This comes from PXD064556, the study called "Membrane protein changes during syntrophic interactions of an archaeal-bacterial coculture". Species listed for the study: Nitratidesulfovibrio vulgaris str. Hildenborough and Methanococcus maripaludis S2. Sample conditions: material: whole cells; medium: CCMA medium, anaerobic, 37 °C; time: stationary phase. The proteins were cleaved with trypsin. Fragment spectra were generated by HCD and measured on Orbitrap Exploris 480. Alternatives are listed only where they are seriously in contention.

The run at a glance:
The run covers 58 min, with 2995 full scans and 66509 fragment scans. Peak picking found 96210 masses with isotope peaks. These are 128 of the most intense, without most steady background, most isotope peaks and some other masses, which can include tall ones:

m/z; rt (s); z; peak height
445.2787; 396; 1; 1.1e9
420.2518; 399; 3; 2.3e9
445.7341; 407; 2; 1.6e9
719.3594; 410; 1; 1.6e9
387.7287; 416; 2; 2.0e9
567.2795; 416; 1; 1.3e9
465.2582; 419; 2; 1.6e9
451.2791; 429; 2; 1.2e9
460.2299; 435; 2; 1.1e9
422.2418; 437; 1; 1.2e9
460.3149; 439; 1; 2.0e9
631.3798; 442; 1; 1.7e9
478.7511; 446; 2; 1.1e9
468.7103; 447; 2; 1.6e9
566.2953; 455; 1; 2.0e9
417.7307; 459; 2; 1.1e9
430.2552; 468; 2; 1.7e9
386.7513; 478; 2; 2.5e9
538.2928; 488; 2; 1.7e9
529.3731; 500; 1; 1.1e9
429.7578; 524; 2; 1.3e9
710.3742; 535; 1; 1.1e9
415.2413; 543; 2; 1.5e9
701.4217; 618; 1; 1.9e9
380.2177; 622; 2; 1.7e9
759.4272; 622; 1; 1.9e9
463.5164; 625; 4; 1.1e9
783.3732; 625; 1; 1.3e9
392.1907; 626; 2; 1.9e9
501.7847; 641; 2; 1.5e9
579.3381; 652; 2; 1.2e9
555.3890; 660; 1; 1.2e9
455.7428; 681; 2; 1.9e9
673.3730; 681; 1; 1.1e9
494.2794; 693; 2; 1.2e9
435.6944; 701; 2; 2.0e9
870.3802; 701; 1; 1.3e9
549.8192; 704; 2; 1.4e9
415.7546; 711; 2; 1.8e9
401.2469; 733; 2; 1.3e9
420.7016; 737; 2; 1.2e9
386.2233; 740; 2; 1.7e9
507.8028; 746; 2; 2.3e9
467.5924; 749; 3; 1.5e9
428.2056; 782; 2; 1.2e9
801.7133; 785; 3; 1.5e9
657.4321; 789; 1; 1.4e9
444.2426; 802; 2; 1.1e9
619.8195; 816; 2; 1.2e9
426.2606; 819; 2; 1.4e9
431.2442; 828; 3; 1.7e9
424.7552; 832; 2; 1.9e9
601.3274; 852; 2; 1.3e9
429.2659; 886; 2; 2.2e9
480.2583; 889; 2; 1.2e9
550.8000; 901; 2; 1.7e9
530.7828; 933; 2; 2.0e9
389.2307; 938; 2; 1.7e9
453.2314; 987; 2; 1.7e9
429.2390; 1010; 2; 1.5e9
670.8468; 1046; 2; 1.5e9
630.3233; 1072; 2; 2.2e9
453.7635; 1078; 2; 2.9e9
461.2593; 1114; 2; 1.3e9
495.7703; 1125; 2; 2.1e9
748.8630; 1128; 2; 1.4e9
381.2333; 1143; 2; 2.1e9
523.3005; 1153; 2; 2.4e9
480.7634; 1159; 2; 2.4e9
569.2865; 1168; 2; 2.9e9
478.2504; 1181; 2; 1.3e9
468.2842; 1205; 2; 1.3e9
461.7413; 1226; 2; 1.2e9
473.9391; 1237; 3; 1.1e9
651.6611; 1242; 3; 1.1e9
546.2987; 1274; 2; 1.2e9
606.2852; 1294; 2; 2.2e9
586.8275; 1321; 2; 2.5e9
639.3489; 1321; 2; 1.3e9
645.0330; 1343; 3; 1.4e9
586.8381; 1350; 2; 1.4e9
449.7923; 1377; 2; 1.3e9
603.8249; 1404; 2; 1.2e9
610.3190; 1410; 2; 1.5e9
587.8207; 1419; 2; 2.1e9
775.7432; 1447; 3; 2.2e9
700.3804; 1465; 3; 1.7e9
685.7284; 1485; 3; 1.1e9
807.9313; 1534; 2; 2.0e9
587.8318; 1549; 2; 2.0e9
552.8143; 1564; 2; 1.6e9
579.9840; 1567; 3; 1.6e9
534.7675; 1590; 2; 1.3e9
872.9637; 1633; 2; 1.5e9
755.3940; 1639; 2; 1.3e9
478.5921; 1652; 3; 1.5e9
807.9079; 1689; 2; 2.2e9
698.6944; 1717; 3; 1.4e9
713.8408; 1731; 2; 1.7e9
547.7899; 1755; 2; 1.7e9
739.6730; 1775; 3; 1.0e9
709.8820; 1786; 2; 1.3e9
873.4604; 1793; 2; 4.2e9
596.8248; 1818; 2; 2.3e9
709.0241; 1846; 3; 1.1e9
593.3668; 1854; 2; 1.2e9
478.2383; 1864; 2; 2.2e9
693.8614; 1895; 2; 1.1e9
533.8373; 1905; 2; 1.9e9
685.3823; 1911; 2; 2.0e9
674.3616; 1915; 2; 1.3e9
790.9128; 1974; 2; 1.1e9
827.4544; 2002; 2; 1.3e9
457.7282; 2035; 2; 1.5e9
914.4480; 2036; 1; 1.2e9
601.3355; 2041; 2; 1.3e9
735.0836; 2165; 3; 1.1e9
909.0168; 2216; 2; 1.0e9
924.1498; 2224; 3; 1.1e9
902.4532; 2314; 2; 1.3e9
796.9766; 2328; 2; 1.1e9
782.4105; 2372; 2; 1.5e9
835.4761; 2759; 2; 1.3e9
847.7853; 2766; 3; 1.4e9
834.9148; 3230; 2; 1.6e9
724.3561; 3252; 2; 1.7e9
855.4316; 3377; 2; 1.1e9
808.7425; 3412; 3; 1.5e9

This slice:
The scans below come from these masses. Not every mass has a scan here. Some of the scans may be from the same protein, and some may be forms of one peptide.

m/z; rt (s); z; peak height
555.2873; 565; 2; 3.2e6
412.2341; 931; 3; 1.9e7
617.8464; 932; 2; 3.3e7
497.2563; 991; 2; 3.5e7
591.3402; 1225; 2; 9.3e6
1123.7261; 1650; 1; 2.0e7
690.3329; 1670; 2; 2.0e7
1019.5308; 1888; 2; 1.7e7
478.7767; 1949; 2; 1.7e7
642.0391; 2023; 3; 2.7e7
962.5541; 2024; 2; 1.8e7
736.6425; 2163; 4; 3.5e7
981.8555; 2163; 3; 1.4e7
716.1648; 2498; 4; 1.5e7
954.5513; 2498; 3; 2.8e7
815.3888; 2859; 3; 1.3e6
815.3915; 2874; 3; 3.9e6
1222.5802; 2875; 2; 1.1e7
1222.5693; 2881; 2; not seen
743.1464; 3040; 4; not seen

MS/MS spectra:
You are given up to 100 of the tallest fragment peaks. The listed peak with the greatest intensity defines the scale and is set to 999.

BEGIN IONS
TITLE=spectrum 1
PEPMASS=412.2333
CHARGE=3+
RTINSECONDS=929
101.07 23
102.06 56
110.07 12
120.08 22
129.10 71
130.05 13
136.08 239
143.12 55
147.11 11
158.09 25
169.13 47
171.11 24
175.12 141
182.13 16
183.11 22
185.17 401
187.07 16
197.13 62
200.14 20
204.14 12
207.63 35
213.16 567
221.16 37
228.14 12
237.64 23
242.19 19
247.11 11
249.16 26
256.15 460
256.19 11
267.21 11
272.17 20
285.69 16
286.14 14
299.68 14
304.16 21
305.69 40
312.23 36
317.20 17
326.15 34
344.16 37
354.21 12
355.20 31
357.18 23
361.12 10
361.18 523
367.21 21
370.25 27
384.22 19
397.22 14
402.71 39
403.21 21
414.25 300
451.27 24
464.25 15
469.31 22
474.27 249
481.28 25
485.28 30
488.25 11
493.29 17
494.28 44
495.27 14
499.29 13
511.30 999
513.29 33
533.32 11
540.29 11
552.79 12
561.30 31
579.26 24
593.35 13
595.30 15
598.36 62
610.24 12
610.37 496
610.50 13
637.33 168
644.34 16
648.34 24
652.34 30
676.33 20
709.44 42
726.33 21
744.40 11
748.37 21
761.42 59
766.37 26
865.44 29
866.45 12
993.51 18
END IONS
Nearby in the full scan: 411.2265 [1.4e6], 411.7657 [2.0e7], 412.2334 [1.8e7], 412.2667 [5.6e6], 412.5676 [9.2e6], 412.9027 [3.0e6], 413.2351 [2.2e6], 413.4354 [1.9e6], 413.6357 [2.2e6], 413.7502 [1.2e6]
Call: IKQVEYLGER
Match probability: 0.99
Alternative assignments: none
From: Tryptophanase (tnaA, Q729Z3, Nitratidesulfovibrio vulgaris)
Interpreted peaks:
361.18 → y3
474.27 → y4
136.08 → imm(Y)
637.33 → y5
175.12 → y1
598.36 → b5
761.42 → b6
102.06 → imm(E)
344.16 → y3-NH3
561.30 → y9²⁺
485.28 → KQVE internal
865.44 → y7
370.25 → b3
766.37 → y6
158.09 → y1-NH3
357.18 → QVE internal
237.64 → y4²⁺
101.07 → imm(Q)
469.31 → b4
748.37 → y6-H2O
304.16 → y2
242.19 → b2
993.51 → y8
299.68 → b5²⁺
552.79 → y9-NH3²⁺
744.40 → b6-NH3
488.25 → y8-H2O²⁺
Looks chimeric with: LVVPPAAR (2+, m/z 411.77): b2 213.16, b3 312.23, y3 317.20, y4 414.25, y5 511.30, y6 610.37, y7 709.44

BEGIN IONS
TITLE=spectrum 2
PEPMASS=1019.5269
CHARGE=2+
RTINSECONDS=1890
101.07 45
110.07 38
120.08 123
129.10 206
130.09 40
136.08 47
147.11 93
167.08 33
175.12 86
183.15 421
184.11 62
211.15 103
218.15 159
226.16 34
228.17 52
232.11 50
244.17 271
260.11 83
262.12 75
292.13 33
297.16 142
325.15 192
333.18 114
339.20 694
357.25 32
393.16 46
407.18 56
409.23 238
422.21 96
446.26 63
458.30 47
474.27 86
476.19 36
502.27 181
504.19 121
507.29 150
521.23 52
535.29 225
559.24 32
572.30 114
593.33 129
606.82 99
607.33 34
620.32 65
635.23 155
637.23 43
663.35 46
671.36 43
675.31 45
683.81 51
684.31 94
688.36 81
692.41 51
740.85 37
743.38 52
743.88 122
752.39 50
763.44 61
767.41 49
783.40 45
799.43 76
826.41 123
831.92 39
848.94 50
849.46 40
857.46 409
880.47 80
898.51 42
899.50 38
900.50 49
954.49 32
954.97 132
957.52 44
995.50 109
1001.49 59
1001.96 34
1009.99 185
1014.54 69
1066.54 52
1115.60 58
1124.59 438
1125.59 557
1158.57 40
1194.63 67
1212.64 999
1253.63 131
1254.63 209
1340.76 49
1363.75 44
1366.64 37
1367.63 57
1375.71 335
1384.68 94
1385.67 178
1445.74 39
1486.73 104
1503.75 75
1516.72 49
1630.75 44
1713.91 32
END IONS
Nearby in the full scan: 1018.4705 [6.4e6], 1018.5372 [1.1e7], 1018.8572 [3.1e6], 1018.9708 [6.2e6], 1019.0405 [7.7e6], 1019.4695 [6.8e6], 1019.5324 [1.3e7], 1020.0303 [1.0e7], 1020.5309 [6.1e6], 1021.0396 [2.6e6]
Call: [-17.0265]-QGGVPIQYPTGGHAVFIDAK
Match probability: 0.99
Alternative assignments: none
From: Tryptophanase (tnaA, Q729Z3, Nitratidesulfovibrio vulgaris)
Interpreted peaks:
1212.64 → y12
339.20 → PIQ internal
857.46 → y16²⁺
1375.71 → y13
535.29 → b6
129.10 → y1-H2O
325.15 → b4
502.27 → PIQY internal
218.15 → y2
507.29 → a6
297.16 → a4
593.33 → y5
826.41 → b8
120.08 → imm(F)
743.88 → y14-NH3²⁺
333.18 → y3
1486.73 → y14-NH3
606.82 → y12²⁺
422.21 → b5
147.11 → y1
688.36 → y13²⁺
1503.75 → y14
1014.54 → y10
1194.63 → y12-H2O
446.26 → y4
763.44 → y7
1115.60 → y11
743.38 → y14-H2O²⁺
848.94 → y16-NH3²⁺
752.39 → y14²⁺
900.50 → y8
136.08 → imm(Y)
663.35 → b7
101.07 → imm(Q)
957.52 → y9
130.09 → y1-NH3
110.07 → imm(H)
1713.91 → y16
Looks chimeric with: QMFNMMEPEVQVYPHR (2+, m/z 1018.47): y1 175.12, b2 260.11, b3 407.18, y3 409.23, y4 572.30, y6 799.43, y9 1124.59, y10 1253.63, y11 1384.68

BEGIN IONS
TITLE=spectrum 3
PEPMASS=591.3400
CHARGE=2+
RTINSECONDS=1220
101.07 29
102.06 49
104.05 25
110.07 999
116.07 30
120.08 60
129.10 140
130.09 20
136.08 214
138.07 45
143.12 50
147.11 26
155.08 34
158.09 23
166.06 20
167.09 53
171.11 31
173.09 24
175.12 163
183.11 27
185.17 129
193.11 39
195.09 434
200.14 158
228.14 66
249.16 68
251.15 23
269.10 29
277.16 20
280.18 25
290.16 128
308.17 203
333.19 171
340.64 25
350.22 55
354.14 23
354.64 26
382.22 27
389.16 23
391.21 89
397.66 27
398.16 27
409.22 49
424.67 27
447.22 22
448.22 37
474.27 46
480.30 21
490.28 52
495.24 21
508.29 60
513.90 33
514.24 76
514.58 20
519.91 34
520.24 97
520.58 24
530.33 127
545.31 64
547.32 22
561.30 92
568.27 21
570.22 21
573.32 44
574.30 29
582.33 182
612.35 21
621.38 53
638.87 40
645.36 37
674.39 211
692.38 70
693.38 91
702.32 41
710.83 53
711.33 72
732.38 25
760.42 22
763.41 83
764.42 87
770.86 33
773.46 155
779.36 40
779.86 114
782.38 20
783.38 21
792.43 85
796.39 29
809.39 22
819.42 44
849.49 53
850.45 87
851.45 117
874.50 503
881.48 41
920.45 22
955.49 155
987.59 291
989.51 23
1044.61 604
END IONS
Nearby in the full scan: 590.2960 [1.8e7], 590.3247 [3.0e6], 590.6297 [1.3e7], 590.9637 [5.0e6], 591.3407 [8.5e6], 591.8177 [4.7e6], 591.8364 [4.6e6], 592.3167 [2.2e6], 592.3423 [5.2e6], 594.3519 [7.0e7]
Call: HGITVIIDSAR
Match probability: 0.99
Alternative assignments: none
From: Tryptophanase (tnaA, Q729Z3, Nitratidesulfovibrio vulgaris)
Interpreted peaks:
110.07 → imm(H)
1044.61 → y10
874.50 → y8
195.09 → b2
987.59 → y9
674.39 → y6
308.17 → b3
582.33 → p-H2O²⁺
333.19 → y3
175.12 → y1
773.46 → y7
290.16 → b3-H2O
561.30 → y5
508.29 → b5
621.38 → b6
167.09 → a2
849.49 → b8
490.28 → b5-H2O
143.12 → GI-CO internal
409.22 → b4
448.22 → y4
171.11 → GI internal
280.18 → a3
158.09 → y1-NH3
480.30 → a5
Looks chimeric with: VIHMNEGHSAFAGLER (3+, m/z 589.96): b3 350.22, y4 474.27, y5 545.31, y6 692.38, y7 763.41, y8 850.45

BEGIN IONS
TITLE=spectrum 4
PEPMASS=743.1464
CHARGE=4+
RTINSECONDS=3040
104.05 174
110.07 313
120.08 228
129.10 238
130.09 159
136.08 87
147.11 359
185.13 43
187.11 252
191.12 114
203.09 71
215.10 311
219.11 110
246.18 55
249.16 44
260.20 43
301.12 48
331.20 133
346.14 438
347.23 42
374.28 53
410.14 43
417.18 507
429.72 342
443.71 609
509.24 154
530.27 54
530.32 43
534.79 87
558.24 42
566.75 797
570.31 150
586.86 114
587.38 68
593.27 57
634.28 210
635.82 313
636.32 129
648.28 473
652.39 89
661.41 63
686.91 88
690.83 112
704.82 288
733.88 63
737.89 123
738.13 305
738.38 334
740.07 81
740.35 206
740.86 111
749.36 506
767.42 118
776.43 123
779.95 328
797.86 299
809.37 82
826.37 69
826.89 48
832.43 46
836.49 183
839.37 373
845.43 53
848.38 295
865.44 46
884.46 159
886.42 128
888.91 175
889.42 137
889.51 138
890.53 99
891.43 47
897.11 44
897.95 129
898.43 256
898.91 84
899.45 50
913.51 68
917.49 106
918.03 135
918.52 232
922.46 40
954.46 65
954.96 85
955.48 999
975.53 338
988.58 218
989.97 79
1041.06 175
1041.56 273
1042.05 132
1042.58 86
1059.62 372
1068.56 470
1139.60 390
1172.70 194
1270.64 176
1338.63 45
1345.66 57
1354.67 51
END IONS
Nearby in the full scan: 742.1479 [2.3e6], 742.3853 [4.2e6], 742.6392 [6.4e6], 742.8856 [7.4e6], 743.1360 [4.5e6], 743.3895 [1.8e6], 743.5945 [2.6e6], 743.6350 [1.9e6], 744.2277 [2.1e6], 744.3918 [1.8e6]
Call: RVYTNDHMDYIADTVIAVLDRASSIK as its M+3 isotope
Match probability: 0.90
Alternative assignments: none
From: Tryptophanase (tnaA, Q729Z3, Nitratidesulfovibrio vulgaris)
Interpreted peaks:
566.75 → b9²⁺
443.71 → b7²⁺
749.36 → b6
648.28 → b10²⁺
839.37 → b14-H2O²⁺
1059.62 → y10
147.11 → y1
975.53 → y18²⁺
738.38 → p-NH3⁴⁺ M+1
779.95 → y15²⁺
110.07 → imm(H)
738.13 → p-NH3⁴⁺
797.86 → b13²⁺
848.38 → b14²⁺
704.82 → b11²⁺
1041.56 → y19²⁺ M+1
129.10 → y1-H2O
988.58 → y9
740.35 → b12²⁺
1172.70 → y11
836.49 → y16²⁺
1041.06 → y19²⁺
888.91 → b15-H2O²⁺
104.05 → imm(M)
130.09 → y1-NH3
509.24 → b8²⁺
889.51 → y8
918.03 → y17²⁺
331.20 → y6²⁺
886.42 → b7
776.43 → y7
737.89 → p-H2O⁴⁺
586.86 → y11²⁺
686.91 → y13²⁺
136.08 → imm(Y)
954.96 → b16²⁺ M+1
989.97 → b17²⁺
954.46 → b16²⁺
661.41 → y6
1345.66 → b24-NH3²⁺
410.14 → MDY internal
185.13 → IA internal
530.32 → y10²⁺
260.20 → y2
558.24 → b9-NH3²⁺
347.23 → y3

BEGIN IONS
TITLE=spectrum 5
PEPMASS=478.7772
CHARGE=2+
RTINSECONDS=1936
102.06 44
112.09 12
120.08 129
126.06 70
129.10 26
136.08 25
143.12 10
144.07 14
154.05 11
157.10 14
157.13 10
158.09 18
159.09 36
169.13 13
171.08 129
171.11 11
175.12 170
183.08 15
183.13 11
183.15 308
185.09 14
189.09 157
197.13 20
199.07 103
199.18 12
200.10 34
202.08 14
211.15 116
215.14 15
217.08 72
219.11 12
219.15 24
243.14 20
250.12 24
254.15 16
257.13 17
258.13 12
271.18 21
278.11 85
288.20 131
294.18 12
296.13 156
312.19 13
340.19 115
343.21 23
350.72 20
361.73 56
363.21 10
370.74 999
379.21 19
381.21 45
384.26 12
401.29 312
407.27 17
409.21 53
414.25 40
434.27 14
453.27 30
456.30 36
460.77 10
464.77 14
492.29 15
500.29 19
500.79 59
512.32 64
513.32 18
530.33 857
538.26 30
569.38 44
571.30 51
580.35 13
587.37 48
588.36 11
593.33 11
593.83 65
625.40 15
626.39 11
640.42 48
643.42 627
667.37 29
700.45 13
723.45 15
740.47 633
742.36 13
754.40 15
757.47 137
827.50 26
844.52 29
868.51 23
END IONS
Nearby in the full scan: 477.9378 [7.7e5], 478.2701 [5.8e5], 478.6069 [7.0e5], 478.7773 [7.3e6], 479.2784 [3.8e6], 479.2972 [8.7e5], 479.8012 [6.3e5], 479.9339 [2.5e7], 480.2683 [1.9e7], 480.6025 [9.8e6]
Call: ESPLELLR
Match probability: 0.99
Alternative assignments: none
From: Tryptophanase (tnaA, Q729Z3, Nitratidesulfovibrio vulgaris)
Interpreted peaks:
370.74 → y6²⁺
530.33 → y4
740.47 → y6
643.42 → y5
401.29 → y3
183.15 → PL-CO internal
175.12 → y1
189.09 → a2
296.13 → b3-H2O
288.20 → y2
211.15 → PL internal
340.19 → PLE internal
199.07 → b2-H2O
217.08 → b2
512.32 → y4-H2O
361.73 → y6-H2O²⁺
409.21 → b4-H2O
102.06 → a1
414.25 → y7²⁺
538.26 → b5-H2O
453.27 → PLEL internal
827.50 → y7
271.18 → y2-NH3
243.14 → LE internal
158.09 → y1-NH3
625.40 → y5-H2O
215.14 → LE-CO internal
723.45 → y6-NH3
185.09 → SP internal
157.10 → SP-CO internal
384.26 → y3-NH3
112.09 → imm(R-NH3)
626.39 → y5-NH3

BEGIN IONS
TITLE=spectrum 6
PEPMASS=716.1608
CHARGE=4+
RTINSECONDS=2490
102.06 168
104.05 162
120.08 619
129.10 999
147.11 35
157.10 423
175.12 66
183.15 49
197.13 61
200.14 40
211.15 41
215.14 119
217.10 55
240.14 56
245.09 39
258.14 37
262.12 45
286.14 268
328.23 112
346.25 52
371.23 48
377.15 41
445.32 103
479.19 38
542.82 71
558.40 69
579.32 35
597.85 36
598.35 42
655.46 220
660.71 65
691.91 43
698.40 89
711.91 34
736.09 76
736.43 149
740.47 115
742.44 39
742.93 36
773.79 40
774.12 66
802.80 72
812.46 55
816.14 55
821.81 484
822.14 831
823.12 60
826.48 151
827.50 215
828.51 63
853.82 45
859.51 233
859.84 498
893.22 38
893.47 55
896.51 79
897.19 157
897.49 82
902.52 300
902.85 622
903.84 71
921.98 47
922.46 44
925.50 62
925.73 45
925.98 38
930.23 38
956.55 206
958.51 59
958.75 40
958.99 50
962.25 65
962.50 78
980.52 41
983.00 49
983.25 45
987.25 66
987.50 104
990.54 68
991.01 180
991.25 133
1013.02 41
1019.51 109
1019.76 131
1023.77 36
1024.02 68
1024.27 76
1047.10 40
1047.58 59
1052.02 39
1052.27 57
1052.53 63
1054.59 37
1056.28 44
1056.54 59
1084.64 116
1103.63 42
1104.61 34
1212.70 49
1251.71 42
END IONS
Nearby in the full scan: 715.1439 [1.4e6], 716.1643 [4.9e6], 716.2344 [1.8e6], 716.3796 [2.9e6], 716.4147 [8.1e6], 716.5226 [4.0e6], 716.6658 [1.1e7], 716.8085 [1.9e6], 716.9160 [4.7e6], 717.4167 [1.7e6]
Compared with scan 5, the neutral mass is about 1905.07 Da heavier. The peaks in common include scan 5's y1, y6 and y7.
Call: GVEIGSLLLGRDPATGLQKESPLELLR
Match probability: 0.99
Alternative assignments: none
From: Tryptophanase (tnaA, Q729Z3, Nitratidesulfovibrio vulgaris)
Interpreted peaks:
129.10 → a2
822.14 → y23³⁺ M+1
902.85 → y25³⁺ M+1
859.84 → y24³⁺ M+1
821.81 → y23³⁺
157.10 → b2
902.52 → y25³⁺
286.14 → b3
859.51 → y24³⁺
827.50 → y7
956.55 → y8
102.06 → imm(E)
826.48 → y15²⁺
736.43 → y20³⁺ M+1
1084.64 → y9
740.47 → y6
698.40 → y19³⁺
896.51 → b26³⁺
736.09 → y20³⁺
802.80 → y22³⁺
542.82 → y9²⁺
990.54 → y18²⁺
774.12 → y21³⁺ M+1
175.12 → y1
660.71 → y18³⁺
1212.70 → y10
371.23 → IGSL internal
691.91 → y12²⁺
598.35 → y10-H2O²⁺ M+1
1103.63 → y20²⁺
773.79 → y21³⁺
1047.10 → y19²⁺
742.44 → y13²⁺
258.14 → a3
597.85 → y10-H2O²⁺
711.91 → p-NH3⁴⁺

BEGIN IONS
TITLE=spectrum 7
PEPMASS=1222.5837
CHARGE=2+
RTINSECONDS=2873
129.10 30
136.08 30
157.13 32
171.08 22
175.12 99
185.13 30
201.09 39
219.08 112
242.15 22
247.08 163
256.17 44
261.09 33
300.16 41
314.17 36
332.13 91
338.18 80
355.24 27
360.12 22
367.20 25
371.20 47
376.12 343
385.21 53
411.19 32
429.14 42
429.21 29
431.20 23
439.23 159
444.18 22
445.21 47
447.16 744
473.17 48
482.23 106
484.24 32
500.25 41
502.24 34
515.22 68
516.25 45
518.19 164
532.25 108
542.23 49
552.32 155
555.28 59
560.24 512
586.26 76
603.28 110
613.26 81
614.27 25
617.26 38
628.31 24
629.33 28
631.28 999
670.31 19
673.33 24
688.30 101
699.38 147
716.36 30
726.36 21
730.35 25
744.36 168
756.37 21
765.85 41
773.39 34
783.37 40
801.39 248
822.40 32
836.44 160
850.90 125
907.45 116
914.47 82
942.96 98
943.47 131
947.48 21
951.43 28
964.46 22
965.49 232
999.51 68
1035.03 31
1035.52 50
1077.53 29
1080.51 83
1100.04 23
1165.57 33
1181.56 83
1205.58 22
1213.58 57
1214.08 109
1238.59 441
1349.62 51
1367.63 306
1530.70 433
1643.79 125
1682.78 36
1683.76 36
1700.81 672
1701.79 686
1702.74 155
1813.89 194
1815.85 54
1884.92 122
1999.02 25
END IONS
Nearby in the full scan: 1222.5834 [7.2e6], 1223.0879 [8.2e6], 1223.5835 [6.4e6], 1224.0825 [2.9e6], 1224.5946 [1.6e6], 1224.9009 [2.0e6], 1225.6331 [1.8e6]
Call: DMEALAIGLYEGTDEHFLTYR
Match probability: 0.99
Alternative assignments: none
From: Tryptophanase (tnaA, Q729Z3, Nitratidesulfovibrio vulgaris)
Interpreted peaks:
631.28 → b6
447.16 → b4
1700.81 → y14
560.24 → b5
1238.59 → y10
1530.70 → y12
376.12 → b3
1367.63 → y11
801.39 → b8
965.49 → y7
1813.89 → y15
744.36 → b7
247.08 → b2
836.44 → y6
439.23 → y3
552.32 → y4
699.38 → y5
943.47 → y16²⁺ M+1
850.90 → y14²⁺
1643.79 → y13
1884.92 → y16
907.45 → y15²⁺
219.08 → a2
603.28 → a6
1214.08 → p-NH3²⁺
532.25 → a5
175.12 → y1
942.96 → y16²⁺
332.13 → MEA internal
1181.56 → y9
1080.51 → y8
914.47 → b9
338.18 → y2
999.51 → y17²⁺
1213.58 → p-H2O²⁺
385.21 → EALA internal
1349.62 → y11-H2O
542.23 → b5-H2O
445.21 → MEAL internal
256.17 → ALA internal
765.85 → y12²⁺
783.37 → b8-H2O
201.09 → EA internal
314.17 → EAL internal
1682.78 → y14-H2O
773.39 → a8
261.09 → ME internal
822.40 → y13²⁺
157.13 → AL-CO internal
1035.03 → y18²⁺
136.08 → imm(Y)
185.13 → AL internal
1077.53 → b10
355.24 → LAIG internal
242.15 → AIG internal
726.36 → b7-H2O
947.48 → y7-H2O

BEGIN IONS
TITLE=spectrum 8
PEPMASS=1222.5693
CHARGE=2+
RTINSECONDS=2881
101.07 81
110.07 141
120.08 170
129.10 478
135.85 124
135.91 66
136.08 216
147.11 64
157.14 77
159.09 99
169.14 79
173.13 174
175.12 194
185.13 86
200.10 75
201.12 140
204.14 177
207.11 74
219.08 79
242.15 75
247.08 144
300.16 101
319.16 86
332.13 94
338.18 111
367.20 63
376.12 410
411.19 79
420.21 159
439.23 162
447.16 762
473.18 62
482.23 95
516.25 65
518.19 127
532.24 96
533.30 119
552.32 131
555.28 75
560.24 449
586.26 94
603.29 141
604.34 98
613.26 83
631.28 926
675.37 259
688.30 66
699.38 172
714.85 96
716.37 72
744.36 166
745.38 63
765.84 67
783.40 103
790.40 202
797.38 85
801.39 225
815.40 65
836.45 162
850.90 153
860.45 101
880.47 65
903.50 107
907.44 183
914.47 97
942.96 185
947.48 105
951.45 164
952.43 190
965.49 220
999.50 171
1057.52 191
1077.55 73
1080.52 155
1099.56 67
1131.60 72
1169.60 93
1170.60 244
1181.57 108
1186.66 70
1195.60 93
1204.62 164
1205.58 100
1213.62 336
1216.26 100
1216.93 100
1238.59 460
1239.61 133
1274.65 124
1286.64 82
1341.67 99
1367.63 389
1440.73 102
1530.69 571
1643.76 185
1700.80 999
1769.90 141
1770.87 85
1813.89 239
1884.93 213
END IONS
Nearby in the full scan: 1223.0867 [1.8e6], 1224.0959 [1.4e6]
The same precursor as scan 7 and at about the same time. Shared peaks include that scan's y13, y14, y14²⁺, y15, y15²⁺, y16, y16²⁺ and y17²⁺.
Call: DMEALAIGLYEGTDEHFLTYR
Match probability: 0.90
Alternative assignments: none
From: Tryptophanase (tnaA, Q729Z3, Nitratidesulfovibrio vulgaris)
Interpreted peaks:
1700.80 → y14
631.28 → b6
447.16 → b4
1530.69 → y12
1238.59 → y10
560.24 → b5
376.12 → b3
1367.63 → y11
1813.89 → y15
801.39 → b8
965.49 → y7
136.08 → imm(Y)
1884.93 → y16
175.12 → y1
942.96 → y16²⁺
1643.76 → y13
907.44 → y15²⁺
699.38 → y5
999.50 → y17²⁺
120.08 → imm(F)
744.36 → b7
439.23 → y3
836.45 → y6
1080.52 → y8
850.90 → y14²⁺
247.08 → b2
603.29 → a6
110.07 → imm(H)
552.32 → y4
338.18 → y2
1181.57 → y9
947.48 → y7-H2O
914.47 → b9
532.24 → a5
332.13 → MEA internal
185.13 → AL internal
613.26 → b6-H2O
219.08 → a2
157.14 → AL-CO internal
242.15 → AIG internal
1077.55 → b10
716.37 → a7
1099.56 → y19²⁺

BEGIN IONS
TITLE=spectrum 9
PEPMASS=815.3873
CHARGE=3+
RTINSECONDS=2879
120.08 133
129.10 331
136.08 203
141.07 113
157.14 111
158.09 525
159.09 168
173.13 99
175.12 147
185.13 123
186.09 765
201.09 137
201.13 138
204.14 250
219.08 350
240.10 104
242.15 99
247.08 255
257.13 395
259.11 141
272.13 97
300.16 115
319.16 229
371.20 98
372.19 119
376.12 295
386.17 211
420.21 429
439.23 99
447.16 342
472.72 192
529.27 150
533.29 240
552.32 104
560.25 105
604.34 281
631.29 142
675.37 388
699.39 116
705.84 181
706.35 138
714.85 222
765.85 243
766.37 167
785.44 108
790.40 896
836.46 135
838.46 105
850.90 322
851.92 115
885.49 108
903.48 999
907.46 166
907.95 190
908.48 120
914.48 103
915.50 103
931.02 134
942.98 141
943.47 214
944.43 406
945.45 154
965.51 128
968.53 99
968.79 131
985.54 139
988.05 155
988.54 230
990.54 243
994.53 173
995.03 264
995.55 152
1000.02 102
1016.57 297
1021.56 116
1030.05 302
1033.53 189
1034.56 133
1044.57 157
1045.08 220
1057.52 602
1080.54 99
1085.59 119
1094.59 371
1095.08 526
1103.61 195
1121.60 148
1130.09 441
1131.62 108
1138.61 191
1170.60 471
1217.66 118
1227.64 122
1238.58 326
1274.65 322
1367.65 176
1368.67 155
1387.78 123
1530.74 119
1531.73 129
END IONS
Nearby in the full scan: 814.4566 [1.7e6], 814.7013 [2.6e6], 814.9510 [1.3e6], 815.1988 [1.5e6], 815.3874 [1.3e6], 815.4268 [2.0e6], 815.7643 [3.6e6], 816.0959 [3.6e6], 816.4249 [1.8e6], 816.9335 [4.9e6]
The same neutral mass as scan 7, in a different charge state and at about the same time. Recurring here: that scan's y5, y6, y10, y11, y12²⁺, y14²⁺, y15²⁺ and y16²⁺.
Call: DMEALAIGLYEGTDEHFLTYR
Match probability: 0.99
Alternative assignments: none
From: Tryptophanase (tnaA, Q729Z3, Nitratidesulfovibrio vulgaris)
Interpreted peaks:
158.09 → y1-NH3
219.08 → a2
447.16 → b4
1238.58 → y10
850.90 → y14²⁺
376.12 → b3
247.08 → b2
765.85 → y12²⁺
136.08 → imm(Y)
1367.65 → y11
159.09 → y1-NH3 M+1
907.46 → y15²⁺
175.12 → y1
631.29 → b6
942.98 → y16²⁺
836.46 → y6
120.08 → imm(F)
965.51 → y7
699.39 → y5
560.25 → b5
552.32 → y4
914.48 → b9
439.23 → y3
1080.54 → y8
Looks chimeric with: NAAEAAMREIIGNSLIDAALTDGK (3+, m/z 815.43): b2 186.09, y2 204.14, b3 257.13, y3 319.16, b4 386.17, y4 420.21, y5 533.29, y6 604.34, y7 675.37, y8 790.40, y9 903.48, b9 944.43, y10 1016.57, b10 1057.52, b11 1170.60

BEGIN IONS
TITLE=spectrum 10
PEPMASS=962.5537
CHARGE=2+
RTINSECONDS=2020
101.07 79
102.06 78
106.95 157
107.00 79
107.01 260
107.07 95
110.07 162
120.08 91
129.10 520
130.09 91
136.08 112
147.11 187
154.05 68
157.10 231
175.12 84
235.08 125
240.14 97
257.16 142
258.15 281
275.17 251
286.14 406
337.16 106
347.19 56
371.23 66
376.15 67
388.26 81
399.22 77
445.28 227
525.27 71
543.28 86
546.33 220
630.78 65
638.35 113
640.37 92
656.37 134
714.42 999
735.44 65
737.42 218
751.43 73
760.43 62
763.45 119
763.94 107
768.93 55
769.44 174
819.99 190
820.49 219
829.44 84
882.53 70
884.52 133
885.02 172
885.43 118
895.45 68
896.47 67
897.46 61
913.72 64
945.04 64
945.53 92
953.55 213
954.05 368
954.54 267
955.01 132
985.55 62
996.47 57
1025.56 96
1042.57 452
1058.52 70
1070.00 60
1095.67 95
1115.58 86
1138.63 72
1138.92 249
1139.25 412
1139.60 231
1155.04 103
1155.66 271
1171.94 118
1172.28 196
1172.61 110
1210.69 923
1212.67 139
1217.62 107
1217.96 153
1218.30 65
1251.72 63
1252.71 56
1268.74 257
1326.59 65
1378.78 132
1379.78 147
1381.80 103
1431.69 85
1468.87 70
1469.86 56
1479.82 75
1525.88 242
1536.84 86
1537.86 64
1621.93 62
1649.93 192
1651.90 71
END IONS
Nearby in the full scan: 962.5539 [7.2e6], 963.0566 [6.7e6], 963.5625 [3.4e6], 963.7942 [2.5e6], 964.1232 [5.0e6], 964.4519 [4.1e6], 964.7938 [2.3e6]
Relative to scan 6, this peptide measures about 937.52 Da lighter. Recurring here: scan 6's b2 and b3. Shifted by that mass: that scan's y9 to 147.11 (y1 here).
Call: GVEIGSLLLGRDPATGLQK
Match probability: 0.99
Alternative assignments: none
From: Tryptophanase (tnaA, Q729Z3, Nitratidesulfovibrio vulgaris)
Interpreted peaks:
714.42 → y7
1210.69 → b12
129.10 → a2
1042.57 → y10
286.14 → b3
954.05 → p-NH3²⁺
258.15 → a3
1155.66 → y11
1268.74 → y12
275.17 → y2
1525.88 → y15
157.10 → b2
445.28 → y4
546.33 → y5
820.49 → y16²⁺ M+1
953.55 → p-H2O²⁺
1649.93 → b17
819.99 → y16²⁺
147.11 → y1
769.44 → b8
885.02 → y17²⁺ M+1
1379.78 → b14 M+1
257.16 → y2-H2O
656.37 → b7
884.52 → y17²⁺
1378.78 → b14
763.45 → y15²⁺
638.35 → b7-H2O
1025.56 → y10-NH3
1095.67 → b11
130.09 → y1-NH3
1536.84 → b16
543.28 → b6
829.44 → y8
388.26 → y3
101.07 → imm(Q)
102.06 → imm(E)
399.22 → b4
1479.82 → b15
751.43 → b8-H2O
1138.63 → y11-NH3
525.27 → b6-H2O
882.53 → b9
1468.87 → y14
371.23 → y3-NH3
1251.72 → y12-NH3
1621.93 → y16-NH3
985.55 → y9
768.93 → b16²⁺

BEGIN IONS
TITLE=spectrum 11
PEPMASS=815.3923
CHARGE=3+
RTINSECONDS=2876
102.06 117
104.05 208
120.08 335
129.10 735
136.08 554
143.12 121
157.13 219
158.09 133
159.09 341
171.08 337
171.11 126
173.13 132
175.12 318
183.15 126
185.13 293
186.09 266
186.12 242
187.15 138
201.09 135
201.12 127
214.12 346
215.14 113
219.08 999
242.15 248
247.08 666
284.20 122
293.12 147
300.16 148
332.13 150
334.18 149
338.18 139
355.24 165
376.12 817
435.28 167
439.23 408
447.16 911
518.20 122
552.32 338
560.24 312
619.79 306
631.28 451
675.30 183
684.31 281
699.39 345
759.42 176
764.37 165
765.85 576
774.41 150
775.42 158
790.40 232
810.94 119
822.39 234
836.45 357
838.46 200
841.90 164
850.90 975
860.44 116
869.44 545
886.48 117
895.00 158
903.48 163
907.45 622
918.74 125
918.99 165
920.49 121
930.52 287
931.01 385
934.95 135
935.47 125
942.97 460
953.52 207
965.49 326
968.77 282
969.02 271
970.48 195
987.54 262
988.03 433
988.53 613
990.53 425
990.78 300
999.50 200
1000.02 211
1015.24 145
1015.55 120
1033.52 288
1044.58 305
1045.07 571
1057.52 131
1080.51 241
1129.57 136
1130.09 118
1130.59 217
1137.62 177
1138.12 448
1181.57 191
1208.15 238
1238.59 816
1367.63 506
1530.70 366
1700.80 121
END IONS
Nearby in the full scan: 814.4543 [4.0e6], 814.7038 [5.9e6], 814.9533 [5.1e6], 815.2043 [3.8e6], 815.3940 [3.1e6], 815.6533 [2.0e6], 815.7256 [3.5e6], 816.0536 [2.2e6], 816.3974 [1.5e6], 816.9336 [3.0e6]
Same neutral mass as scan 7, at another charge and at about the same time. Shared peaks include that scan's y12, y12²⁺, y13²⁺, y14, y14²⁺, y15²⁺, y16²⁺ and y17²⁺.
Call: DMEALAIGLYEGTDEHFLTYR
Match probability: 0.99
Alternative assignments: none
From: Tryptophanase (tnaA, Q729Z3, Nitratidesulfovibrio vulgaris)
Interpreted peaks:
219.08 → a2
850.90 → y14²⁺
447.16 → b4
376.12 → b3
1238.59 → y10
247.08 → b2
907.45 → y15²⁺
765.85 → y12²⁺
136.08 → imm(Y)
1367.63 → y11
942.97 → y16²⁺
631.28 → b6
439.23 → y3
1530.70 → y12
836.45 → y6
699.39 → y5
552.32 → y4
120.08 → imm(F)
965.49 → y7
175.12 → y1
560.24 → b5
619.79 → y10²⁺
185.13 → AL internal
242.15 → AIG internal
1080.51 → y8
822.39 → y13²⁺
157.13 → AL-CO internal
104.05 → imm(M)
999.50 → y17²⁺
1181.57 → y9
355.24 → LAIG internal
841.90 → y14-H2O²⁺
332.13 → MEA internal
334.18 → GLY internal
293.12 → YE internal
338.18 → y2
187.15 → LT-CO internal
201.09 → EA internal
158.09 → y1-NH3
171.11 → IG internal
284.20 → IGL internal
143.12 → IG-CO internal
1700.80 → y14
102.06 → imm(E)
215.14 → LT internal

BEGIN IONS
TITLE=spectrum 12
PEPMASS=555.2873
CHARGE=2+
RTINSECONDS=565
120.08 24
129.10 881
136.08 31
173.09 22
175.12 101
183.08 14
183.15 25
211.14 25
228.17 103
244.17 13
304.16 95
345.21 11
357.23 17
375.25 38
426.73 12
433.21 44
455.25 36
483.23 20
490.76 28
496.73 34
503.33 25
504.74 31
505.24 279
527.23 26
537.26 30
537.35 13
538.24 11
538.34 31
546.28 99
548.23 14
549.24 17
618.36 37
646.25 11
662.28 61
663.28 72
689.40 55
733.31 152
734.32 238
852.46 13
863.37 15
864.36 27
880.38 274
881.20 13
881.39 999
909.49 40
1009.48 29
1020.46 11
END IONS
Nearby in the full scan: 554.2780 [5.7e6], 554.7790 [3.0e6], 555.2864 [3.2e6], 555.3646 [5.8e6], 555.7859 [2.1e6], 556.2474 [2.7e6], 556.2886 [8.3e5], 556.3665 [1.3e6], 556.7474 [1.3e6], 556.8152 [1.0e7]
Call: EAGYADKSIR
Match probability: 0.90
Alternative assignments: none
From: Tryptophanase (tnaA, Q729Z3, Nitratidesulfovibrio vulgaris)
Interpreted peaks:
175.12 → y1
546.28 → p-H2O²⁺
689.40 → y6
909.49 → y8
618.36 → y5
455.25 → y8²⁺
136.08 → imm(Y)
490.76 → y9²⁺
503.33 → y4
173.09 → a2
183.08 → b2-H2O
852.46 → y7
426.73 → y7²⁺
345.21 → y6²⁺

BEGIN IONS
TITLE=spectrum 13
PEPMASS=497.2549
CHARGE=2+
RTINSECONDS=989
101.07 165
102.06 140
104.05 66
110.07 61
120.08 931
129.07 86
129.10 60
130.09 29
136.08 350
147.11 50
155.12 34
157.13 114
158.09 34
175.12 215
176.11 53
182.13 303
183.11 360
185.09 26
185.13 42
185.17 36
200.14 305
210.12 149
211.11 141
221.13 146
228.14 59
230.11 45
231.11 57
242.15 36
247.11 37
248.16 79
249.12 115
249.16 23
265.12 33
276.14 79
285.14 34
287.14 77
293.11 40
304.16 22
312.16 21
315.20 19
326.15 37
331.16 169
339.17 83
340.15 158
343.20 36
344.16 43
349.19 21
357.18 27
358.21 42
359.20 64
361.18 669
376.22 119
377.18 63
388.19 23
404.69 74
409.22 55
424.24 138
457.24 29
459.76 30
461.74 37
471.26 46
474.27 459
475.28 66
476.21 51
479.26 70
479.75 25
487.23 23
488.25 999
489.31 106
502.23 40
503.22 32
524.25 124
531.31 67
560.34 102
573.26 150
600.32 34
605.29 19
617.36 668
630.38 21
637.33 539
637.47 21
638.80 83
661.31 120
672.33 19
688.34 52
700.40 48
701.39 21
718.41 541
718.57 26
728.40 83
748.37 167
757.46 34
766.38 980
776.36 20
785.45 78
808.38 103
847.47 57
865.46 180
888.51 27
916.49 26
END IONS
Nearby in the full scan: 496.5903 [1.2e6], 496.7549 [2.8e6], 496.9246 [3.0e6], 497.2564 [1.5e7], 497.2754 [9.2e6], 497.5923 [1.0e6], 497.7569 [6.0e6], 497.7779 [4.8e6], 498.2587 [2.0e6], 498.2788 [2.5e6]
Against scan 1, this peptide measures about 241.18 Da lighter. Shared peaks include that scan's y1, y2, y3, y4, y5 and y6. Moved by the same mass: scan 1's b4 to 228.14 (b2 here), b5 to 357.18 (b3 here).
Call: QVEYLGER
Match probability: 0.99
Alternative assignments: none
From: Tryptophanase (tnaA, Q729Z3, Nitratidesulfovibrio vulgaris)
Interpreted peaks:
488.25 → p-H2O²⁺
766.38 → y6
361.18 → y3
637.33 → y5
474.27 → y4
136.08 → imm(Y)
200.14 → a2
175.12 → y1
748.37 → y6-H2O
101.07 → a1
340.15 → b3-NH3
210.12 → b2-H2O
211.11 → b2-NH3
102.06 → imm(E)
339.17 → b3-H2O
287.14 → y2-NH3
228.14 → b2
344.16 → y3-NH3
502.23 → b4-H2O
293.11 → EY internal
158.09 → y1-NH3
265.12 → EY-CO internal
503.22 → b4-NH3
457.24 → y4-NH3
357.18 → b3
304.16 → y2
672.33 → b6-H2O
Looks chimeric with: GAFTGAIQTK (2+, m/z 497.28): b2 129.07, y1 147.11, y2 248.16, b3 276.14, y3 376.22, b4 377.18, y4 489.31, y5 560.34, y6 617.36, y7 718.41

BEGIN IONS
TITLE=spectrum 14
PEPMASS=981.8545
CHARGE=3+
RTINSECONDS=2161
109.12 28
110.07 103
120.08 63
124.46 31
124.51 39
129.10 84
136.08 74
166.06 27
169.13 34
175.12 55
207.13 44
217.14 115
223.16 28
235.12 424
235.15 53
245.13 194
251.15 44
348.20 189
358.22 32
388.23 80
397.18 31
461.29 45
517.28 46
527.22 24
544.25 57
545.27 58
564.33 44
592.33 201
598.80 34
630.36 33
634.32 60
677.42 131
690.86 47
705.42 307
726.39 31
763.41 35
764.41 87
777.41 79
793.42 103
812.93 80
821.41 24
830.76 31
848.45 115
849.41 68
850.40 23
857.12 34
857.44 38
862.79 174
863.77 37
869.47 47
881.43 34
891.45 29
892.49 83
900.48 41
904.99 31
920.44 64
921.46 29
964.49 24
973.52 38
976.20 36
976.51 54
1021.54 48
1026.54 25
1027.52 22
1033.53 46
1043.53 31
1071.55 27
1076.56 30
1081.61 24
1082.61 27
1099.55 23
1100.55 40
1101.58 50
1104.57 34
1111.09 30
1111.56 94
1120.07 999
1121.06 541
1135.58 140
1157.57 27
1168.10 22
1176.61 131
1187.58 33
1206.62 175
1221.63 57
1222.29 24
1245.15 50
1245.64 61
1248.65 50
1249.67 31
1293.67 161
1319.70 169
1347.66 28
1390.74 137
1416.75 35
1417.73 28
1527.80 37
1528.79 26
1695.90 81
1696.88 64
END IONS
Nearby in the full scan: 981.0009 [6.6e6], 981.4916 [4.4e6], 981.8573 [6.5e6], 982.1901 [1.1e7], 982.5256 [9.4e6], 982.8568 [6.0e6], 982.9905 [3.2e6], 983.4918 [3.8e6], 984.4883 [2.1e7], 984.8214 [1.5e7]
Call: LMLPHIPGNQFPAHALANEVYIEGGVR
Match probability: 0.99
Alternative assignments: none
From: Tryptophanase (tnaA, Q729Z3, Nitratidesulfovibrio vulgaris)
Interpreted peaks:
1120.07 → y21²⁺
235.12 → PH internal
705.42 → b6
592.33 → b5
245.13 → b2
348.20 → LPH internal
1206.62 → y11
862.79 → y24³⁺
1319.70 → y12
1293.67 → y24²⁺
1135.58 → y10
1390.74 → y13
1176.61 → y22²⁺
677.42 → a6
217.14 → a2
848.45 → y16²⁺
793.42 → y7
110.07 → imm(H)
1111.56 → y21-NH3²⁺
764.41 → y14²⁺
892.49 → y8
1695.90 → y16
388.23 → y4
812.93 → b15²⁺
777.41 → b14²⁺
136.08 → imm(Y)
120.08 → imm(F)
544.25 → PGNQF internal
175.12 → y1
1245.15 → y23²⁺
1021.54 → y9
869.47 → b16²⁺
517.28 → y5
461.29 → LPHI internal
564.33 → a5
207.13 → PH-CO internal
251.15 → HI internal
900.48 → y25³⁺
1527.80 → y14
1416.75 → b13
630.36 → y6
358.22 → b3
904.99 → b17²⁺
397.18 → PGNQ internal
223.16 → HI-CO internal
1071.55 → y20²⁺
1026.54 → b19²⁺
1168.10 → y22-NH3²⁺

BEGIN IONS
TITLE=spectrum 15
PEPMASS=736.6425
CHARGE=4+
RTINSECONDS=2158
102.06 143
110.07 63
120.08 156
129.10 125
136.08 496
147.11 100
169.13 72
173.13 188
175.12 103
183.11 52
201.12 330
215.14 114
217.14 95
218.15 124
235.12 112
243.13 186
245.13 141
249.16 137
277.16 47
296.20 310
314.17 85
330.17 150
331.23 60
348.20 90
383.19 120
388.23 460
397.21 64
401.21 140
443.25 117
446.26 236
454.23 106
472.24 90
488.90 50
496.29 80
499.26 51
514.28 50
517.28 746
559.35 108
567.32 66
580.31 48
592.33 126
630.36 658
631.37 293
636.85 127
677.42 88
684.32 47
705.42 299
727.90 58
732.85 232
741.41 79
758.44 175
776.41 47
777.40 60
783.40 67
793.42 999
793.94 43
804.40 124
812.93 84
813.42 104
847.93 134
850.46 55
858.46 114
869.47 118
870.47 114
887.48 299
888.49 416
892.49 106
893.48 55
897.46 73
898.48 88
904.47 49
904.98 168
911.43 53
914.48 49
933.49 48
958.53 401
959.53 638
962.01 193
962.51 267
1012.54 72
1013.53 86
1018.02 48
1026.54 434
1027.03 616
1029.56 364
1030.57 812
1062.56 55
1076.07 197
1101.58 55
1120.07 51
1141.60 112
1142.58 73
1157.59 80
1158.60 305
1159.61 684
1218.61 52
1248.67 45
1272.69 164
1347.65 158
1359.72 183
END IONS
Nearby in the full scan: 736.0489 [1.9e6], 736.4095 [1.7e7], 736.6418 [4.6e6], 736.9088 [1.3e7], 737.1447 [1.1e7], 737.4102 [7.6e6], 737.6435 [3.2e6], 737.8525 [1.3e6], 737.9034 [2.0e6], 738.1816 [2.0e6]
Same neutral mass as scan 14, in a different charge state and at about the same time. Shared peaks include scan 14's b19²⁺, y1, y4, y5, y6, y7, y8 and y21²⁺.
Call: LMLPHIPGNQFPAHALANEVYIEGGVR
Match probability: 0.99
Alternative assignments: none
From: Tryptophanase (tnaA, Q729Z3, Nitratidesulfovibrio vulgaris)
Interpreted peaks:
793.42 → y7
517.28 → y5
630.36 → y6
1027.03 → b19²⁺ M+1
136.08 → imm(Y)
388.23 → y4
1026.54 → b19²⁺
705.42 → b6
962.51 → b18²⁺ M+1
1076.07 → b20²⁺
962.01 → b18²⁺
904.98 → b17²⁺
120.08 → imm(F)
102.06 → imm(E)
245.13 → b2
592.33 → b5
804.40 → b15-NH3²⁺
869.47 → b16²⁺
892.49 → y8
813.42 → b15²⁺ M+1
175.12 → y1
217.14 → a2
348.20 → LPH internal
677.42 → a6
812.93 → b15²⁺
1157.59 → b21²⁺
397.21 → y7²⁺
110.07 → imm(H)
777.40 → b14²⁺
1101.58 → b10
499.26 → y5-H2O
1120.07 → y21²⁺
1018.02 → b19-NH3²⁺
776.41 → y7-NH3
1248.67 → b11
Looks chimeric with: ISIEAAEQAIDLAK (2+, m/z 736.42): y1 147.11, b2 201.12, y2 218.15, y3 331.23, b4 443.25, y4 446.26, y5 559.35, y7 758.44, y8 887.48, y9 958.53, y10 1029.56, y11 1158.60

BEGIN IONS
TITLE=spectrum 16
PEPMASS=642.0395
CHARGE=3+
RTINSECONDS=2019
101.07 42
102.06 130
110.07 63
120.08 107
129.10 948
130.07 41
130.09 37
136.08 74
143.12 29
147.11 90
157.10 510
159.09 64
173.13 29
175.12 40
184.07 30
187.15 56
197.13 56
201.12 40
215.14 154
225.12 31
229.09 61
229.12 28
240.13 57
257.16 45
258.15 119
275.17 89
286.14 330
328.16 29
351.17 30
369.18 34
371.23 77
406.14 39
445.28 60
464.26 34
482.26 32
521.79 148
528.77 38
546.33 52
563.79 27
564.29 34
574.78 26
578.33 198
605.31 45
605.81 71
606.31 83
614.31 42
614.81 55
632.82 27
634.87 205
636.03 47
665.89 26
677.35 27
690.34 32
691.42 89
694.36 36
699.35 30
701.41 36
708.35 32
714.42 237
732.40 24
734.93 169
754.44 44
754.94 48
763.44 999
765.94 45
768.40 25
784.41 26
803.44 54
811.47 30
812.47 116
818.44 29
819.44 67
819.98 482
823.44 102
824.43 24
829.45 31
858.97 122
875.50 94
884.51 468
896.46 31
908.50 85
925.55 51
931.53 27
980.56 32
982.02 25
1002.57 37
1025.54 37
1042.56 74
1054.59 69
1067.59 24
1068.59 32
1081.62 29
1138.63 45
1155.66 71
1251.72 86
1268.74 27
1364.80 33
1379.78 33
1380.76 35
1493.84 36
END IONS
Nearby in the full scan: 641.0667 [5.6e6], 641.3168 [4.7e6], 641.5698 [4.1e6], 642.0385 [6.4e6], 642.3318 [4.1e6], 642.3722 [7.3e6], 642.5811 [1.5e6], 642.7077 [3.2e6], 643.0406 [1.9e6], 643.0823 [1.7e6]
The same neutral mass as scan 10, at another charge and at about the same time. The peaks in common include that scan's y7, y8, y10, y11, y12, y15²⁺, y16²⁺ and y17²⁺.
Call: GVEIGSLLLGRDPATGLQK
Match probability: 0.99
Alternative assignments: none
From: Tryptophanase (tnaA, Q729Z3, Nitratidesulfovibrio vulgaris)
Interpreted peaks:
763.44 → y15²⁺
129.10 → a2
157.10 → b2
819.98 → y16²⁺
884.51 → y17²⁺
286.14 → b3
714.42 → y7
634.87 → y12²⁺
578.33 → y11²⁺
734.93 → y14²⁺
521.79 → y10²⁺
102.06 → imm(E)
258.15 → a3
875.50 → y17-H2O²⁺
147.11 → y1
691.42 → y13²⁺
275.17 → y2
1251.72 → y12-NH3
371.23 → y3-NH3
1042.56 → y10
1155.66 → y11
445.28 → y4
546.33 → y5
754.94 → y15-H2O²⁺ M+1
636.03 → p-H2O³⁺
1138.63 → y11-NH3
257.16 → y2-H2O
754.44 → y15-H2O²⁺
101.07 → imm(Q)
201.12 → SL internal
1025.54 → y10-NH3
130.09 → y1-NH3
1364.80 → y13-NH3
829.45 → y8
811.47 → y16-NH3²⁺
173.13 → SL-CO internal
229.12 → VE internal
1268.74 → y12

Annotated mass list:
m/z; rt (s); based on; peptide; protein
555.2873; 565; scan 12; EAGYADKSIR; tnaA
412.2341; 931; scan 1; IKQVEYLGER; tnaA
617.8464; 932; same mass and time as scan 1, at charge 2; IKQVEYLGER; tnaA
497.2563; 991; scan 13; QVEYLGER; tnaA
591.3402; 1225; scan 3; HGITVIIDSAR; tnaA
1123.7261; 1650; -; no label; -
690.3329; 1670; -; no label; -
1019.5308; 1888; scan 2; [-17.0265]-QGGVPIQYPTGGHAVFIDAK; tnaA
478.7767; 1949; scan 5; ESPLELLR; tnaA
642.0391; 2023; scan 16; GVEIGSLLLGRDPATGLQK; tnaA
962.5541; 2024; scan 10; GVEIGSLLLGRDPATGLQK; tnaA
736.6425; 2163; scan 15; LMLPHIPGNQFPAHALANEVYIEGGVR; tnaA
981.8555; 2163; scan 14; LMLPHIPGNQFPAHALANEVYIEGGVR; tnaA
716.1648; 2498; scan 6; GVEIGSLLLGRDPATGLQKESPLELLR; tnaA
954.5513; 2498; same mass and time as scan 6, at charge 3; GVEIGSLLLGRDPATGLQKESPLELLR; tnaA
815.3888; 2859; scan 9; DMEALAIGLYEGTDEHFLTYR; tnaA
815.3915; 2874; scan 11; DMEALAIGLYEGTDEHFLTYR; tnaA
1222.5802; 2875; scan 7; DMEALAIGLYEGTDEHFLTYR; tnaA
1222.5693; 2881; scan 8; DMEALAIGLYEGTDEHFLTYR; tnaA
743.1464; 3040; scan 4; RVYTNDHMDYIADTVIAVLDRASSIK as its M+3 isotope; tnaA

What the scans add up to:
- Scans 1, 2, 3, 4, 5, 6, 7, 8, 9, 10, 11, 12, 13, 14, 15 and 16: 11 peptides of Tryptophanase (tnaA, Q729Z3, Nitratidesulfovibrio vulgaris). These scans cover residues 211-221, 233-242, 303-333, 336-409 and 415-440 of its 462 residues.